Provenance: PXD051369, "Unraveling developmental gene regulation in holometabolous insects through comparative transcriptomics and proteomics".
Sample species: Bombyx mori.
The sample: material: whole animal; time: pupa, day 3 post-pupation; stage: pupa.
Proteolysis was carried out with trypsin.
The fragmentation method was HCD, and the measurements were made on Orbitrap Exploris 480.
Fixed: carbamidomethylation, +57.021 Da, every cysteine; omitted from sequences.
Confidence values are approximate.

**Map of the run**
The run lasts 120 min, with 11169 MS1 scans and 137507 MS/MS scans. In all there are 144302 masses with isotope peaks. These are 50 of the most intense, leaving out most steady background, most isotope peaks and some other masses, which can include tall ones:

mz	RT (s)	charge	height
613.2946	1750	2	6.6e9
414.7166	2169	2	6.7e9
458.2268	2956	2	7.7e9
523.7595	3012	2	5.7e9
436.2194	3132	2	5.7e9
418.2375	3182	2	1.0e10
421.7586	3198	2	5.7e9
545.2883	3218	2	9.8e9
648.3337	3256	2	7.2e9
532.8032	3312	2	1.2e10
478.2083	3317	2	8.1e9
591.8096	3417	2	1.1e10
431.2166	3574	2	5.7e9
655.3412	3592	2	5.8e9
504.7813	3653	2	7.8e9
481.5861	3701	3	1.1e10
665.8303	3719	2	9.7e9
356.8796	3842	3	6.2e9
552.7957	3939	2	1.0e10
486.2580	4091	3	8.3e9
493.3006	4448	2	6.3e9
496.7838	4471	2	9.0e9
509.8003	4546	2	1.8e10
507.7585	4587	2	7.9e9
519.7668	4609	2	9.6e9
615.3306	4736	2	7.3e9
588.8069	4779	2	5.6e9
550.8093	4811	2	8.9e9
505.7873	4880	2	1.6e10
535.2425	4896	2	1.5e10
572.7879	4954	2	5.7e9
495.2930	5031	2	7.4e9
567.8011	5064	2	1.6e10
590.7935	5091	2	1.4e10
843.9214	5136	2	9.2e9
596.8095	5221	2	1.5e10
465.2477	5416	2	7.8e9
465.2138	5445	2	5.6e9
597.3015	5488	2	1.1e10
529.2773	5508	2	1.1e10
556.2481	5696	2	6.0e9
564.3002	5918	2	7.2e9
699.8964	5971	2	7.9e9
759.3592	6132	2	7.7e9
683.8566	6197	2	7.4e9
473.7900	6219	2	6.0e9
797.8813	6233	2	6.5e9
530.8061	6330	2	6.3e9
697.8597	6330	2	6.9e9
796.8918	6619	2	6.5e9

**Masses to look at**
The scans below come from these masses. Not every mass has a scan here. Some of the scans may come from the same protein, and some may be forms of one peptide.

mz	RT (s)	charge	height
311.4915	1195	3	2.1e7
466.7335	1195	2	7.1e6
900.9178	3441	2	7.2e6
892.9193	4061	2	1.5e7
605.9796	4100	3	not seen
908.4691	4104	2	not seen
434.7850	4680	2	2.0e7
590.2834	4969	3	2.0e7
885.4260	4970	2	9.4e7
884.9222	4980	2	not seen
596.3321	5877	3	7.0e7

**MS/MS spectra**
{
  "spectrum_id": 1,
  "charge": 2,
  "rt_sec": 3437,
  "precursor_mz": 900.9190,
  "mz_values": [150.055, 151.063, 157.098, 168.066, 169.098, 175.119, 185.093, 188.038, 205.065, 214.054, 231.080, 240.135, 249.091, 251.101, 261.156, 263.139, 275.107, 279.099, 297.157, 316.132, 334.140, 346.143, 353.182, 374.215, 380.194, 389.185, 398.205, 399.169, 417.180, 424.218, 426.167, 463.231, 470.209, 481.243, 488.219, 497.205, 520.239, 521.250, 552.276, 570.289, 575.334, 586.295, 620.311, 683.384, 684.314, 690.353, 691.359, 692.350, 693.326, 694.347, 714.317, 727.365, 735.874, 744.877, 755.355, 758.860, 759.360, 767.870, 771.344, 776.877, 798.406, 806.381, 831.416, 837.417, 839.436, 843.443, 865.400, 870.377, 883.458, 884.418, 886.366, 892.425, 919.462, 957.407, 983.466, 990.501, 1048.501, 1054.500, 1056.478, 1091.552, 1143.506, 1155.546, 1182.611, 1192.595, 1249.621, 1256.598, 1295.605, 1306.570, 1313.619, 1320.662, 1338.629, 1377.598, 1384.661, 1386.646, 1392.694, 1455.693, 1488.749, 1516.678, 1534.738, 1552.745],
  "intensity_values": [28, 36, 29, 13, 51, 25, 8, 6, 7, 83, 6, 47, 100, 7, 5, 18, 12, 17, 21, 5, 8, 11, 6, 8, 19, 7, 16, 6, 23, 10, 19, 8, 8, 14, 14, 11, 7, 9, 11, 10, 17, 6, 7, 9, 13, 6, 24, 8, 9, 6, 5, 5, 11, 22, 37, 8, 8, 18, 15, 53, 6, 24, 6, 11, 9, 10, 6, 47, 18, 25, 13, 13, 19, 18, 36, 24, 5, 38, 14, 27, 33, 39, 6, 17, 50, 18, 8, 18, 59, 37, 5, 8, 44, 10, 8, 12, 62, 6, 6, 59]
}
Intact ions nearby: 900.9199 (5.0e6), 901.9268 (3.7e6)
Proposed sequence: TM[Oxidation]PAAGTTAIDAYM[Oxidation]AQR
Assignment confidence: high, 99%
Source protein: Apolipoprotein D (692624, A0A8R2GCQ3)
What each peak is:
- y1+, 175.119
- y3+, 374.215
- y4+, 521.250
- y5+, 684.314
- y6+, 755.355
- y7+, 870.377
- y8+, 983.466
- y9+, 1054.500
- y10+, 1155.546
- y11+, 1256.598
- y12+, 1313.619
- y13+, 1384.661
- y14+, 1455.693
- y15+, 1552.745
- y15++, 776.877
- b2+, 249.091
- b3+, 346.143
- b4+, 417.180
- b5+, 488.219
- y6-CH4SO+, 691.359
- y7-CH4SO+, 806.381
- y8-CH4SO+, 919.462
- y9-CH4SO+, 990.501
- y10-CH4SO+, 1091.552
- y11-CH4SO+, 1192.595
- y12-CH4SO+, 1249.621
- y12-H2O+, 1295.605
- y13-CH4SO+, 1320.662
- y15-CH4SO+, 1488.749
- y15-H2O+, 1534.738
- y15-CH4SO++, 744.877
- y15-H2O++, 767.870
- b2-CH4SO+, 185.093
- b2-H2O+, 231.080
- b4-CH4SO+, 353.182
- b4-H2O+, 399.169
- b5-CH4SO+, 424.218
- b5-H2O+, 470.209
- b6-CH4SO+, 481.243
- a4+, 389.185
- internal PAA, 240.135
- internal PAAG, 297.157
- internal M[Oxidation]PA, 316.132
- internal PAAGT, 398.205

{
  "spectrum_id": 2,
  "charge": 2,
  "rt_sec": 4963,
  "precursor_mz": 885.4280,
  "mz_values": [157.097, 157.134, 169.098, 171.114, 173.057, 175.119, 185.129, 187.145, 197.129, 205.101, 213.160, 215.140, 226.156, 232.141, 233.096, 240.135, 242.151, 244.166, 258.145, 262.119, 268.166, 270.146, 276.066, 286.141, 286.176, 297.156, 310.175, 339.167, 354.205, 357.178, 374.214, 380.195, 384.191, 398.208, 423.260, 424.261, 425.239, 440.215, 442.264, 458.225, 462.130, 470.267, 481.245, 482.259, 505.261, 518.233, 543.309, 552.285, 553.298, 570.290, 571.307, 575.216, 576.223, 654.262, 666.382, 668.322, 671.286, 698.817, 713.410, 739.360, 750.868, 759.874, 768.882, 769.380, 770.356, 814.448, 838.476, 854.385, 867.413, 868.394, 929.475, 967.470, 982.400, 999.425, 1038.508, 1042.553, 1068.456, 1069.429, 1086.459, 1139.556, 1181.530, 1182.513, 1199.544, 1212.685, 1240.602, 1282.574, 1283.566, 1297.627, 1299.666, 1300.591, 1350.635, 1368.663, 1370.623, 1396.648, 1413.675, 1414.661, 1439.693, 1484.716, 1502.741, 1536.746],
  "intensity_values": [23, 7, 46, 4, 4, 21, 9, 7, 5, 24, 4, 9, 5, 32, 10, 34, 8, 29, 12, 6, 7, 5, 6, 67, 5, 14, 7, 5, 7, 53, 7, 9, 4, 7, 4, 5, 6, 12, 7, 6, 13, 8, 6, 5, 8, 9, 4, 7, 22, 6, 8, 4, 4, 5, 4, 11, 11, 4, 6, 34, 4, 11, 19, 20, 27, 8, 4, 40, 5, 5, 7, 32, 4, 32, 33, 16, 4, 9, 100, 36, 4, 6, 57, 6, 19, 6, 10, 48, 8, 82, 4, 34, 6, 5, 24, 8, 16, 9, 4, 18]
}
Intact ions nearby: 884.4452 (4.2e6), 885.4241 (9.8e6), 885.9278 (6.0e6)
Proposed sequence: TMPAAGTTAIDAYMAQR picked at isotope +1
Assignment confidence: high, 99%
Source protein: Apolipoprotein D (692624, A0A8R2GCQ3)
What each peak is:
- y1+, 175.119
- y3+, 374.214
- y4+, 505.261
- y5+, 668.322
- y6+, 739.360
- y7+, 854.385
- y8+, 967.470
- y9+, 1038.508
- y10+, 1139.556
- y11+, 1240.602
- y12+, 1297.627
- y13+, 1368.663
- y14+, 1439.693
- y15+, 1536.746
- y15++, 768.882
- b2+, 233.096
- y15-H2O++, 759.874
- a2+, 205.101
- internal PAA, 240.135
- internal TAI-H2O, 268.166
- internal TAI, 286.176
- internal PAAG, 297.156
- internal PAAGT, 398.208
- y15++ M+1, 769.380

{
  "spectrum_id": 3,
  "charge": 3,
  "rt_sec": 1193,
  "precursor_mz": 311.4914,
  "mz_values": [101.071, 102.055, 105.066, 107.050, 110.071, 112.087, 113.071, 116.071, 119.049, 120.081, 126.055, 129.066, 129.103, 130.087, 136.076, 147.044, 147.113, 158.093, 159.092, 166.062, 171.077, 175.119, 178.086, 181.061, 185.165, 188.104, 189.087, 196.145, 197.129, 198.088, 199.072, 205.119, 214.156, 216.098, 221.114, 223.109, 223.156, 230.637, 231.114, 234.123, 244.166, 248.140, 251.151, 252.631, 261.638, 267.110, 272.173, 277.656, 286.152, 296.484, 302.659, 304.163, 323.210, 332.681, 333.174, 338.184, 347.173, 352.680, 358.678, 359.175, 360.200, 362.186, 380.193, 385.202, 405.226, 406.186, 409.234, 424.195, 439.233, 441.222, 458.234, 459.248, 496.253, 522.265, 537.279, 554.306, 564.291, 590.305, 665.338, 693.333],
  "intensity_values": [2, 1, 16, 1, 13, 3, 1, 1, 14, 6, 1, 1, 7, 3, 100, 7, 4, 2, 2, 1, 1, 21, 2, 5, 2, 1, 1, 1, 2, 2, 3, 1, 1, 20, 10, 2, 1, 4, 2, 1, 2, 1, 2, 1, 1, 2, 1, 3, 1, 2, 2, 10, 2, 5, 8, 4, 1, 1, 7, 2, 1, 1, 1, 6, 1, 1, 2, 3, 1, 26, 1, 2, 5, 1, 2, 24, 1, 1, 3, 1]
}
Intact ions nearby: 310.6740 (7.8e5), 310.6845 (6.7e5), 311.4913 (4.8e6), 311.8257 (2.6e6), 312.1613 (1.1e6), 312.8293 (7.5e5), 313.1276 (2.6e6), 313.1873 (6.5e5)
Proposed sequence: YSQIHER
Assignment confidence: high, 99%
Source protein: Apolipoprotein D (692624, A0A8R2GCQ3)
What each peak is:
- y1+, 175.119
- y2+, 304.163
- y3+, 441.222
- y3++, 221.114
- y4+, 554.306
- y4++, 277.656
- y6++, 385.202
- y1-NH3+, 158.093
- y2-H2O+, 286.152
- y3-NH3+, 424.195
- y4-NH3+, 537.279
- y5-NH3+, 665.338
- y5-H2O++, 332.681
- y5-NH3++, 333.174
- a2+, 223.109
- internal SQ-CO, 188.104
- internal SQ-H2O, 198.088
- internal SQ, 216.098
- internal IH-CO, 223.156
- internal IH, 251.151
- internal HE, 267.110
- internal IHE, 380.193
- immonium Q, 101.071
- immonium E, 102.055
- immonium H, 110.071
- immonium R-NH3, 112.087
- immonium Y, 136.076

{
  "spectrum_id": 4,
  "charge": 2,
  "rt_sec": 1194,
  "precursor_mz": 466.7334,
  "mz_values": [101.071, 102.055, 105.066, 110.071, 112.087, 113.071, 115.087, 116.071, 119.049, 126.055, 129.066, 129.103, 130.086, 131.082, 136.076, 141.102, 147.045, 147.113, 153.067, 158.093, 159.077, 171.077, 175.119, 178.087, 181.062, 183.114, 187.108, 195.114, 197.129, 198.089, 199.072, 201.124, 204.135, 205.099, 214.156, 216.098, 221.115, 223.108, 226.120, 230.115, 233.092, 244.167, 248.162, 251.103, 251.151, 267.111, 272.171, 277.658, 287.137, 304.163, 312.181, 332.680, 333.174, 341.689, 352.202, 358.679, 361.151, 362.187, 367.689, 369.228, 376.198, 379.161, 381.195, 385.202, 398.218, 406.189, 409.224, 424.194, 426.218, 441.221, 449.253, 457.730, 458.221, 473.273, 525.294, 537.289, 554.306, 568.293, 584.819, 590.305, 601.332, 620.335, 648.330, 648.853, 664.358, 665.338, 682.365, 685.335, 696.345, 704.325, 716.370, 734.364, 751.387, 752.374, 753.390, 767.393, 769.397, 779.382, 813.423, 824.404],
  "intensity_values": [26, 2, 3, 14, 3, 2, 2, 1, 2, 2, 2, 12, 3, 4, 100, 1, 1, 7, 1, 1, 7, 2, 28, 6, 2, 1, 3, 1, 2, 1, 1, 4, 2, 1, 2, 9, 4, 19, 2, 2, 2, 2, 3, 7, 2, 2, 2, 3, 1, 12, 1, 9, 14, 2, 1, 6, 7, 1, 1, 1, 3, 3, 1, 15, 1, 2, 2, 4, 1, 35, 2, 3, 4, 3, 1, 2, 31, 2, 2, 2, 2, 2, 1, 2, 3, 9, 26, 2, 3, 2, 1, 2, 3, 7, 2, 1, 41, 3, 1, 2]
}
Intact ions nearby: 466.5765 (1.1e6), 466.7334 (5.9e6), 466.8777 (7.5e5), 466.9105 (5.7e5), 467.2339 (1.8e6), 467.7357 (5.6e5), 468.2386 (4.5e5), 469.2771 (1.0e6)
The same neutral mass as scan 3, at another charge and at about the same time. Shared peaks include that scan's y1+, y2+, y3+, y4+, y4++ and y6++.
Proposed sequence: YSQIHER
Assignment confidence: high, 99%
Source protein: Apolipoprotein D (692624, A0A8R2GCQ3)
What each peak is:
- y1+, 175.119
- y2+, 304.163
- y3+, 441.221
- y4+, 554.306
- y4++, 277.658
- y5+, 682.365
- y5++, 341.689
- y6+, 769.397
- y6++, 385.202
- b2+, 251.103
- b3+, 379.161
- y1-NH3+, 158.093
- y2-NH3+, 287.137
- y3-NH3+, 424.194
- y5-H2O+, 664.358
- y5-NH3+, 665.338
- y5-H2O++, 332.680
- y5-NH3++, 333.174
- y6-H2O+, 751.387
- y6-NH3+, 752.374
- y6-H2O++, 376.198
- b2-H2O+, 233.092
- b3-H2O+, 361.151
- a2+, 223.108
- precursor-H2O++, 457.730
- precursor-NH3++, 458.221
- internal SQ-H2O, 198.089
- internal SQ, 216.098
- internal IH, 251.151
- internal HE, 267.111
- immonium Q, 101.071
- immonium E, 102.055
- immonium H, 110.071
- immonium R-NH3, 112.087
- immonium Y, 136.076

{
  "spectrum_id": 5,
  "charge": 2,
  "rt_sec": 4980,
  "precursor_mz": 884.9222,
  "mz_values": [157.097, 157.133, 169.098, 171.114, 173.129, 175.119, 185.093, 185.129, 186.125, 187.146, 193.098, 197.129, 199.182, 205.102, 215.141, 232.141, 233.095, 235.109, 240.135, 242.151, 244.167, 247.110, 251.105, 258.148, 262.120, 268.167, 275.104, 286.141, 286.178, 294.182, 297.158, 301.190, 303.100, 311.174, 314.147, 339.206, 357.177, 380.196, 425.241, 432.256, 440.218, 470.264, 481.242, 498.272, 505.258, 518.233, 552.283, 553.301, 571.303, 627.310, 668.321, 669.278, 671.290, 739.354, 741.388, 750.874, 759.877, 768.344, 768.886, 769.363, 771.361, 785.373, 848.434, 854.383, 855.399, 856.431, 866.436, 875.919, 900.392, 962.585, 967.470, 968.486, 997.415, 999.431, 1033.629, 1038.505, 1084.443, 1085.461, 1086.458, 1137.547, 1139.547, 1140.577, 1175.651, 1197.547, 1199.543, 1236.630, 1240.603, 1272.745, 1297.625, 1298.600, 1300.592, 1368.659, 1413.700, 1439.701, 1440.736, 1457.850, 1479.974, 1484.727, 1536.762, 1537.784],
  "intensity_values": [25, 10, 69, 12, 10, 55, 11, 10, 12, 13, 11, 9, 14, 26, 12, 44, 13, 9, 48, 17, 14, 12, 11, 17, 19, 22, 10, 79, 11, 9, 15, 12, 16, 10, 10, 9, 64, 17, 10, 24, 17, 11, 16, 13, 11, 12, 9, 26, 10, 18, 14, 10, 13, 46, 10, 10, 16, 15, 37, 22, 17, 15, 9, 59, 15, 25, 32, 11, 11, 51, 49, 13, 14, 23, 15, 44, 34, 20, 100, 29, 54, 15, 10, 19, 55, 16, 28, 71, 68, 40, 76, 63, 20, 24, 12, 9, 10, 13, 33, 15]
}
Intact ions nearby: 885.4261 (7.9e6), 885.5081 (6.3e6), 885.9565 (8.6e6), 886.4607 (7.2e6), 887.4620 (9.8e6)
Proposed sequence: TMPAAGTTAIDAYMAQR
Assignment confidence: high, 99%
Source protein: Apolipoprotein D (692624, A0A8R2GCQ3)
What each peak is:
- y1+, 175.119
- y4+, 505.258
- y5+, 668.321
- y6+, 739.354
- y7+, 854.383
- y8+, 967.470
- y9+, 1038.505
- y10+, 1139.547
- y11+, 1240.603
- y12+, 1297.625
- y13+, 1368.659
- y14+, 1439.701
- y15+, 1536.762
- y15++, 768.886
- b2+, 233.095
- y15-H2O++, 759.877
- a2+, 205.102
- precursor-H2O++, 875.919
- internal PAA, 240.135
- internal TAI-H2O, 268.167
- internal TAI, 286.178
- internal PAAG, 297.158

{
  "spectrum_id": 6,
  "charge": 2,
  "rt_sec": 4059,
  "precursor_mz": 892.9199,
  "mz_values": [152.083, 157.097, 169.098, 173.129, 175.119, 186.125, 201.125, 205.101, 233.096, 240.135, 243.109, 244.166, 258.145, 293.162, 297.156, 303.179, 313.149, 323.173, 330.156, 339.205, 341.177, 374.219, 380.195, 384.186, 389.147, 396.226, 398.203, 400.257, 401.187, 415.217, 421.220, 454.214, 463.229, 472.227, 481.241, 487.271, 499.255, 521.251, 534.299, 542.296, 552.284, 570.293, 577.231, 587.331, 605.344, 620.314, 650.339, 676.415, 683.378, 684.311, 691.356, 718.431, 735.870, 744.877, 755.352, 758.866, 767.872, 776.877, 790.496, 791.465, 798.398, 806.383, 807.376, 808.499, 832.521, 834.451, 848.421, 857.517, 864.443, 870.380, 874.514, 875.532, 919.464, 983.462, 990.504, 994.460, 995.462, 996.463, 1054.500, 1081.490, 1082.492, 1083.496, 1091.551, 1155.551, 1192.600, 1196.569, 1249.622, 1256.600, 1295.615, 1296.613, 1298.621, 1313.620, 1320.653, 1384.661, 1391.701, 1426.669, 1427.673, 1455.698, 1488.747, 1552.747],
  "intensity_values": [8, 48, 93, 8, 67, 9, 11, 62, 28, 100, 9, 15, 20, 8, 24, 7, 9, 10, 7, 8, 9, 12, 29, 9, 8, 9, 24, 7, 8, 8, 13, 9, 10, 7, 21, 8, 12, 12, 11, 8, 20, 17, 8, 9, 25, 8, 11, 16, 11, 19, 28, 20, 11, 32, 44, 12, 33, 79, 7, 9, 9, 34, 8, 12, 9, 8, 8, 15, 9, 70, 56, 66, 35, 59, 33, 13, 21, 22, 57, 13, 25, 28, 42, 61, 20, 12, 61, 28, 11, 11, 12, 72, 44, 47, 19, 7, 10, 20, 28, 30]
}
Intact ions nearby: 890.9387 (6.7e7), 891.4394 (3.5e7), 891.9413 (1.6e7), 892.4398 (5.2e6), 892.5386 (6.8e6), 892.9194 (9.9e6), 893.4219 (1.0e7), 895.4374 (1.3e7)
Against scan 1, the neutral mass is about 16.00 Da lighter. Shared peaks include that scan's y9+, y10+, y11+, y12+, y13+, y14+, y15+ and y15++. Shifted by that mass: that scan's b2+ to 233.096, b4+ to 401.187, b5+ to 472.227.
Proposed sequence: TMPAAGTTAIDAYM[Oxidation]AQR
Assignment confidence: high, 99%
Source protein: Apolipoprotein D (692624, A0A8R2GCQ3)
What each peak is:
- y1+, 175.119
- y2+, 303.179
- y3+, 374.219
- y4+, 521.251
- y5+, 684.311
- y6+, 755.352
- y7+, 870.380
- y8+, 983.462
- y9+, 1054.500
- y10+, 1155.551
- y11+, 1256.600
- y12+, 1313.620
- y13+, 1384.661
- y14+, 1455.698
- y15+, 1552.747
- y15++, 776.877
- b2+, 233.096
- b4+, 401.187
- b5+, 472.227
- y5-CH4SO+, 620.314
- y6-CH4SO+, 691.356
- y7-CH4SO+, 806.383
- y8-CH4SO+, 919.464
- y9-CH4SO+, 990.504
- y10-CH4SO+, 1091.551
- y11-CH4SO+, 1192.600
- y12-CH4SO+, 1249.622
- y12-H2O+, 1295.615
- y13-CH4SO+, 1320.653
- y14-CH4SO+, 1391.701
- y15-CH4SO+, 1488.747
- y15-CH4SO++, 744.877
- y15-H2O++, 767.872
- b5-H2O+, 454.214
- a2+, 205.101
- internal PAA, 240.135
- internal PAAG, 297.156
- internal PAAGT, 398.203
- internal PAAGTT, 499.255
- y12-H2O+ M+1, 1296.613

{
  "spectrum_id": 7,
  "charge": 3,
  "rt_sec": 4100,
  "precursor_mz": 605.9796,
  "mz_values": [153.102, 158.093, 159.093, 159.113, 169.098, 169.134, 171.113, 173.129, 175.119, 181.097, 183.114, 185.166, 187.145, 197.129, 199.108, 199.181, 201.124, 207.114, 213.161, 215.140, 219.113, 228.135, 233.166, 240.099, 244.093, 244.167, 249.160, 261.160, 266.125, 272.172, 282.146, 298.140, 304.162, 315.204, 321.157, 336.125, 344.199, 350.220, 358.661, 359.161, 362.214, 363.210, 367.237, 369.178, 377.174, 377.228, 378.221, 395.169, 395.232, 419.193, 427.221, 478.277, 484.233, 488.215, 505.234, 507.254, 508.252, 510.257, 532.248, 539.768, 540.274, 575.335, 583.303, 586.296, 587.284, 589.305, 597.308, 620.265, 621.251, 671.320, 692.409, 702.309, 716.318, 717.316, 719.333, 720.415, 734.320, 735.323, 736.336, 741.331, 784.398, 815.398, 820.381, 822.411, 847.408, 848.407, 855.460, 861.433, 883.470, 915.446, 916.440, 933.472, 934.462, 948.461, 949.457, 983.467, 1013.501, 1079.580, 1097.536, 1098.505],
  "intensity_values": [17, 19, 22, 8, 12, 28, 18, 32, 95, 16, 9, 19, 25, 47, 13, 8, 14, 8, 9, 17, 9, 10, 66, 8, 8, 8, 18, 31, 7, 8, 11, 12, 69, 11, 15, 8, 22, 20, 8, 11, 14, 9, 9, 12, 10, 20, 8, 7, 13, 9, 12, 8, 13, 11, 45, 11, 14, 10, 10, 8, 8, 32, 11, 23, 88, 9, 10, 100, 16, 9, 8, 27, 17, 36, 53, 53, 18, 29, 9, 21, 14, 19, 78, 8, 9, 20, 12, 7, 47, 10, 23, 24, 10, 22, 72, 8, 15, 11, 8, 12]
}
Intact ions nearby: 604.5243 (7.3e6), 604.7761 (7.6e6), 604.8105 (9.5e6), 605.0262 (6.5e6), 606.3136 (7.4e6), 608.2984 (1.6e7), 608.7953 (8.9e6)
Proposed sequence: VLHQELYLTVDQSDR
Assignment confidence: high, 99%
Source protein: Apolipoprotein D (692624, A0A8R2GCQ3)
What each peak is:
- y1+, 175.119
- y3+, 377.174
- y4+, 505.234
- y5+, 620.265
- y6+, 719.333
- y7+, 820.381
- y8+, 933.472
- b2+, 213.161
- b3+, 350.220
- b4+, 478.277
- b5++, 304.162
- b6+, 720.415
- b7+, 883.470
- y1-NH3+, 158.093
- y4-NH3+, 488.215
- y6-NH3+, 702.309
- y8-H2O+, 915.446
- y8-NH3+, 916.440
- y9-H2O++, 539.768
- b5-H2O+, 589.305
- b9-H2O+, 1079.580
- a2+, 185.166
- a6+, 692.409
- internal HQE, 395.169
- internal LHQE, 508.252
- y9-H2O++ M+1, 540.274

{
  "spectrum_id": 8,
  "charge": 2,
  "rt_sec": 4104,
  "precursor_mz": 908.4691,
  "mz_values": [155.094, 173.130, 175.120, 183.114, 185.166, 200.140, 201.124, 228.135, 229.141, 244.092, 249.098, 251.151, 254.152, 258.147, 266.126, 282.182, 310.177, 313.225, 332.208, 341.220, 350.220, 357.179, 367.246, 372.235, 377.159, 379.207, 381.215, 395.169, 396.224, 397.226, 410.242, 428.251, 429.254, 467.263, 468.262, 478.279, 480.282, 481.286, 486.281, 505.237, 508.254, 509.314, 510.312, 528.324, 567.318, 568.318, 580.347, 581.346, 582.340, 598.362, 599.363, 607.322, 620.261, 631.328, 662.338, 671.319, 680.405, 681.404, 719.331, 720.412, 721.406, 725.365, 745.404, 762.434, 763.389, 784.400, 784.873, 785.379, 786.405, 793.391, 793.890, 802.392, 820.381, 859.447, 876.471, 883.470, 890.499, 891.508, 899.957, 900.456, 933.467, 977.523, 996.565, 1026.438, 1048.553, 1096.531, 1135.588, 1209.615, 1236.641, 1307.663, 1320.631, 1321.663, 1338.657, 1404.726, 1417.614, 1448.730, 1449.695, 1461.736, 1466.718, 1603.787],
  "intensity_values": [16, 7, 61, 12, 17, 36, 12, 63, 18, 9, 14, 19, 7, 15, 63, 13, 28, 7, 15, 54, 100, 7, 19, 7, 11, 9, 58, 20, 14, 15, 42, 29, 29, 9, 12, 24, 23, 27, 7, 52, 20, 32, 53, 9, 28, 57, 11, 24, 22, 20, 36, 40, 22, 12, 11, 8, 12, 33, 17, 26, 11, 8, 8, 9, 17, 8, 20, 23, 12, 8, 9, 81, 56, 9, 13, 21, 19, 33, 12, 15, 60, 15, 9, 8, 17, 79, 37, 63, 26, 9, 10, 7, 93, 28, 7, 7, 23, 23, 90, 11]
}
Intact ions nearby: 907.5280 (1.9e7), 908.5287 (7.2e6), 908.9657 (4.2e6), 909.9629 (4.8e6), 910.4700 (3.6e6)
Same neutral mass as scan 7, at another charge and at about the same time. The peaks in common include that scan's b6+, b7+, y1+, y4+, y5+, y6+, y7+ and y8+.
Proposed sequence: VLHQELYLTVDQSDR
Assignment confidence: high, 99%
Source protein: Apolipoprotein D (692624, A0A8R2GCQ3)
What each peak is:
- y1+, 175.120
- y4+, 505.237
- y5+, 620.261
- y6+, 719.331
- y7+, 820.381
- y8+, 933.467
- y9+, 1096.531
- y10+, 1209.615
- y11+, 1338.657
- y12+, 1466.718
- y13+, 1603.787
- y13++, 802.392
- b3+, 350.220
- b4+, 478.279
- b5+, 607.322
- b6+, 720.412
- b7+, 883.470
- y12-NH3+, 1449.695
- y13-H2O++, 793.391
- b3-H2O+, 332.208
- a2+, 185.166
- precursor-NH3++, 899.957
- internal TV-CO, 173.130
- internal TV-H2O, 183.114
- internal TV, 201.124
- internal DQ, 244.092
- internal LH, 251.151
- internal HQ, 266.126
- internal HQE-H2O, 377.159
- internal HQE, 395.169
- internal LHQE, 508.254
- y13-H2O++ M+1, 793.890
- precursor-NH3++ M+1, 900.456
Likely interfering peptide: LDQGPATSATLTSEDALK [z=2] - b3+ 357.179, y6+ 662.338, y7+ 763.389, y8+ 876.471, y9+ 977.523, y10+ 1048.553, y11+ 1135.588, y12+ 1236.641, y14+ 1404.726

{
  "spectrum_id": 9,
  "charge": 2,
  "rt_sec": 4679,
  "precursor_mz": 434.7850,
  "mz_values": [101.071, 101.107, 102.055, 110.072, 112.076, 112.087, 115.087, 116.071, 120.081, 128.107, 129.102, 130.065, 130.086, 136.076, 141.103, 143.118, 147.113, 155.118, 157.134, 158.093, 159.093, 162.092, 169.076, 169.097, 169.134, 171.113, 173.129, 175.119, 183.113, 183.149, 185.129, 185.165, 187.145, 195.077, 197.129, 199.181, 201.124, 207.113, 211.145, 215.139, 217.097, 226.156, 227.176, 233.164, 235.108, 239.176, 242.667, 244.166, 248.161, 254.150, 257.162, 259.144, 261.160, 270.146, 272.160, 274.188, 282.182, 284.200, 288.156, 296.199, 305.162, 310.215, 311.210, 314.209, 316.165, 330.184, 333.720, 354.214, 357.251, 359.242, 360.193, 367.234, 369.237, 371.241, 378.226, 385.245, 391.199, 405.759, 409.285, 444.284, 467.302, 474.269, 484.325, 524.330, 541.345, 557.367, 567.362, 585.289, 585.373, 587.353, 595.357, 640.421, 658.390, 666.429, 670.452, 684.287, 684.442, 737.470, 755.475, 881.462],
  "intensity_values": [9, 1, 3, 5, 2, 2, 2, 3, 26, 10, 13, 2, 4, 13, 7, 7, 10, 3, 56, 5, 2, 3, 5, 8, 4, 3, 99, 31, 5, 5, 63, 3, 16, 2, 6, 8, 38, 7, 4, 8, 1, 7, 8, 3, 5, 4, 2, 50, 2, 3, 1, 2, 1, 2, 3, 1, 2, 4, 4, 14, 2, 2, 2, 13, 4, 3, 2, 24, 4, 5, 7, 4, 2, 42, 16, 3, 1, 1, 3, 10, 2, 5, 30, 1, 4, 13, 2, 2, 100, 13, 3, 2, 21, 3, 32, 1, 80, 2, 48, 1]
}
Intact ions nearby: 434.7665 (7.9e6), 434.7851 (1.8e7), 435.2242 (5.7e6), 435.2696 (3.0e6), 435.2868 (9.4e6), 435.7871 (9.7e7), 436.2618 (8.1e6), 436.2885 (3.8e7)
Proposed sequence: LAVTLPVR
Assignment confidence: high, 99%
Source protein: Apolipoprotein D (692624, A0A8R2GCQ3)
What each peak is:
- y1+, 175.119
- y2+, 274.188
- y3+, 371.241
- y4+, 484.325
- y4++, 242.667
- y5+, 585.373
- y6+, 684.442
- y7+, 755.475
- b2+, 185.129
- b3+, 284.200
- b4+, 385.245
- y1-NH3+, 158.093
- y2-NH3+, 257.162
- y3-NH3+, 354.214
- y4-NH3+, 467.302
- y5-H2O+, 567.362
- y6-H2O+, 666.429
- y6-H2O++, 333.720
- y7-H2O+, 737.470
- y7-H2O++, 369.237
- b4-H2O+, 367.234
- a2+, 157.134
- a4+, 357.251
- internal AV-CO, 143.118
- internal PV-CO, 169.134
- internal AV, 171.113
- internal VT-CO, 173.129
- internal VT-H2O, 183.113
- internal LP-CO, 183.149
- internal TL-CO, 187.145
- internal PV, 197.129
- internal VT, 201.124
- internal LP, 211.145
- internal TL, 215.139
- internal AVT-H2O, 254.150
- internal AVT, 272.160
- internal VTL-H2O, 296.199
- internal LPV, 310.215
- internal VTL, 314.209
- immonium R-NH3, 112.087

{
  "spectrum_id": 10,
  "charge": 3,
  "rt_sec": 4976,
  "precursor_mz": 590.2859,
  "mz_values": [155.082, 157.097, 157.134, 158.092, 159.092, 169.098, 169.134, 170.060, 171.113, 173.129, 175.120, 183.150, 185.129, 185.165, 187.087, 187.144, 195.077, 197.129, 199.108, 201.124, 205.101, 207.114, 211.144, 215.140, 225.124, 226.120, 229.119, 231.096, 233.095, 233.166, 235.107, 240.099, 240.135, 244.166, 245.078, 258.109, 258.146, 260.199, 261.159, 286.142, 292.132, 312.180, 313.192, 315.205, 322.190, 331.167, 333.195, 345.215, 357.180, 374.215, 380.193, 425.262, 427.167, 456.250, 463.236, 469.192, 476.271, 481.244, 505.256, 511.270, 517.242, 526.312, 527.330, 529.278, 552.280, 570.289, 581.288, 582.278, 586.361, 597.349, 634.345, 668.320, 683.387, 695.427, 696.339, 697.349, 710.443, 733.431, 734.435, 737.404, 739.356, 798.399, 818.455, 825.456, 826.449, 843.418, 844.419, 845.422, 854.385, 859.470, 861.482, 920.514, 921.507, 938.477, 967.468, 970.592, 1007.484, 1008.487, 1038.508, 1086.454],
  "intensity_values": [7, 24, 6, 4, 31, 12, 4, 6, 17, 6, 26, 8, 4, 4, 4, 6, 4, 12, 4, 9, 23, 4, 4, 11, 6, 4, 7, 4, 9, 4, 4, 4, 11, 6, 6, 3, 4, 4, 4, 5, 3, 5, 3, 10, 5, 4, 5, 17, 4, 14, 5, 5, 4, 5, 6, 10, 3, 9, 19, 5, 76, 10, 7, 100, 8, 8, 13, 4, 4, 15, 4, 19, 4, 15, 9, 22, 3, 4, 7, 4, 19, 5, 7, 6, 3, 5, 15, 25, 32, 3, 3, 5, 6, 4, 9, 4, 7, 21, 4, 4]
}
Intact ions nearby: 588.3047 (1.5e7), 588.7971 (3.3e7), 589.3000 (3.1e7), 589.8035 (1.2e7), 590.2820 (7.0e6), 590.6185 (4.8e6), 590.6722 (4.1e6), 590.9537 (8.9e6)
The same neutral mass as scan 5, at another charge and at about the same time. The peaks in common include that scan's b2+, y1+, y4+, y5+, y6+, y7+, y8+ and y9+.
Proposed sequence: TMPAAGTTAIDAYMAQR
Assignment confidence: high, 99%
Source protein: Apolipoprotein D (692624, A0A8R2GCQ3)
What each peak is:
- y1+, 175.120
- y3+, 374.215
- y4+, 505.256
- y5+, 668.320
- y6+, 739.356
- y7+, 854.385
- y8+, 967.468
- y9+, 1038.508
- b2+, 233.095
- y1-NH3+, 158.092
- a2+, 205.101

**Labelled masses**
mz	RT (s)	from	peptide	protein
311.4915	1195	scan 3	YSQIHER	Apolipoprotein D (A0A8R2GCQ3)
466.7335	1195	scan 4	YSQIHER	Apolipoprotein D (A0A8R2GCQ3)
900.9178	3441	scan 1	TM[Oxidation]PAAGTTAIDAYM[Oxidation]AQR	Apolipoprotein D (A0A8R2GCQ3)
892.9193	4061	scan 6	TMPAAGTTAIDAYM[Oxidation]AQR	Apolipoprotein D (A0A8R2GCQ3)
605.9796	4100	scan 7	VLHQELYLTVDQSDR	Apolipoprotein D (A0A8R2GCQ3)
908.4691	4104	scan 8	VLHQELYLTVDQSDR	Apolipoprotein D (A0A8R2GCQ3)
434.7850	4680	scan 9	LAVTLPVR	Apolipoprotein D (A0A8R2GCQ3)
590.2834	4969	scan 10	TMPAAGTTAIDAYMAQR	Apolipoprotein D (A0A8R2GCQ3)
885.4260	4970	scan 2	TMPAAGTTAIDAYMAQR picked at isotope +1	Apolipoprotein D (A0A8R2GCQ3)
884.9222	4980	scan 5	TMPAAGTTAIDAYMAQR	Apolipoprotein D (A0A8R2GCQ3)
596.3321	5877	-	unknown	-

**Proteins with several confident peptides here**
- Scans 1, 2, 3, 4, 5, 6, 7, 8, 9 and 10: 4 peptides of Apolipoprotein D (692624, A0A8R2GCQ3). These scans cover residues 3210-3224, 3268-3274, 3321-3328 and 3374-3390 of its 3433 residues.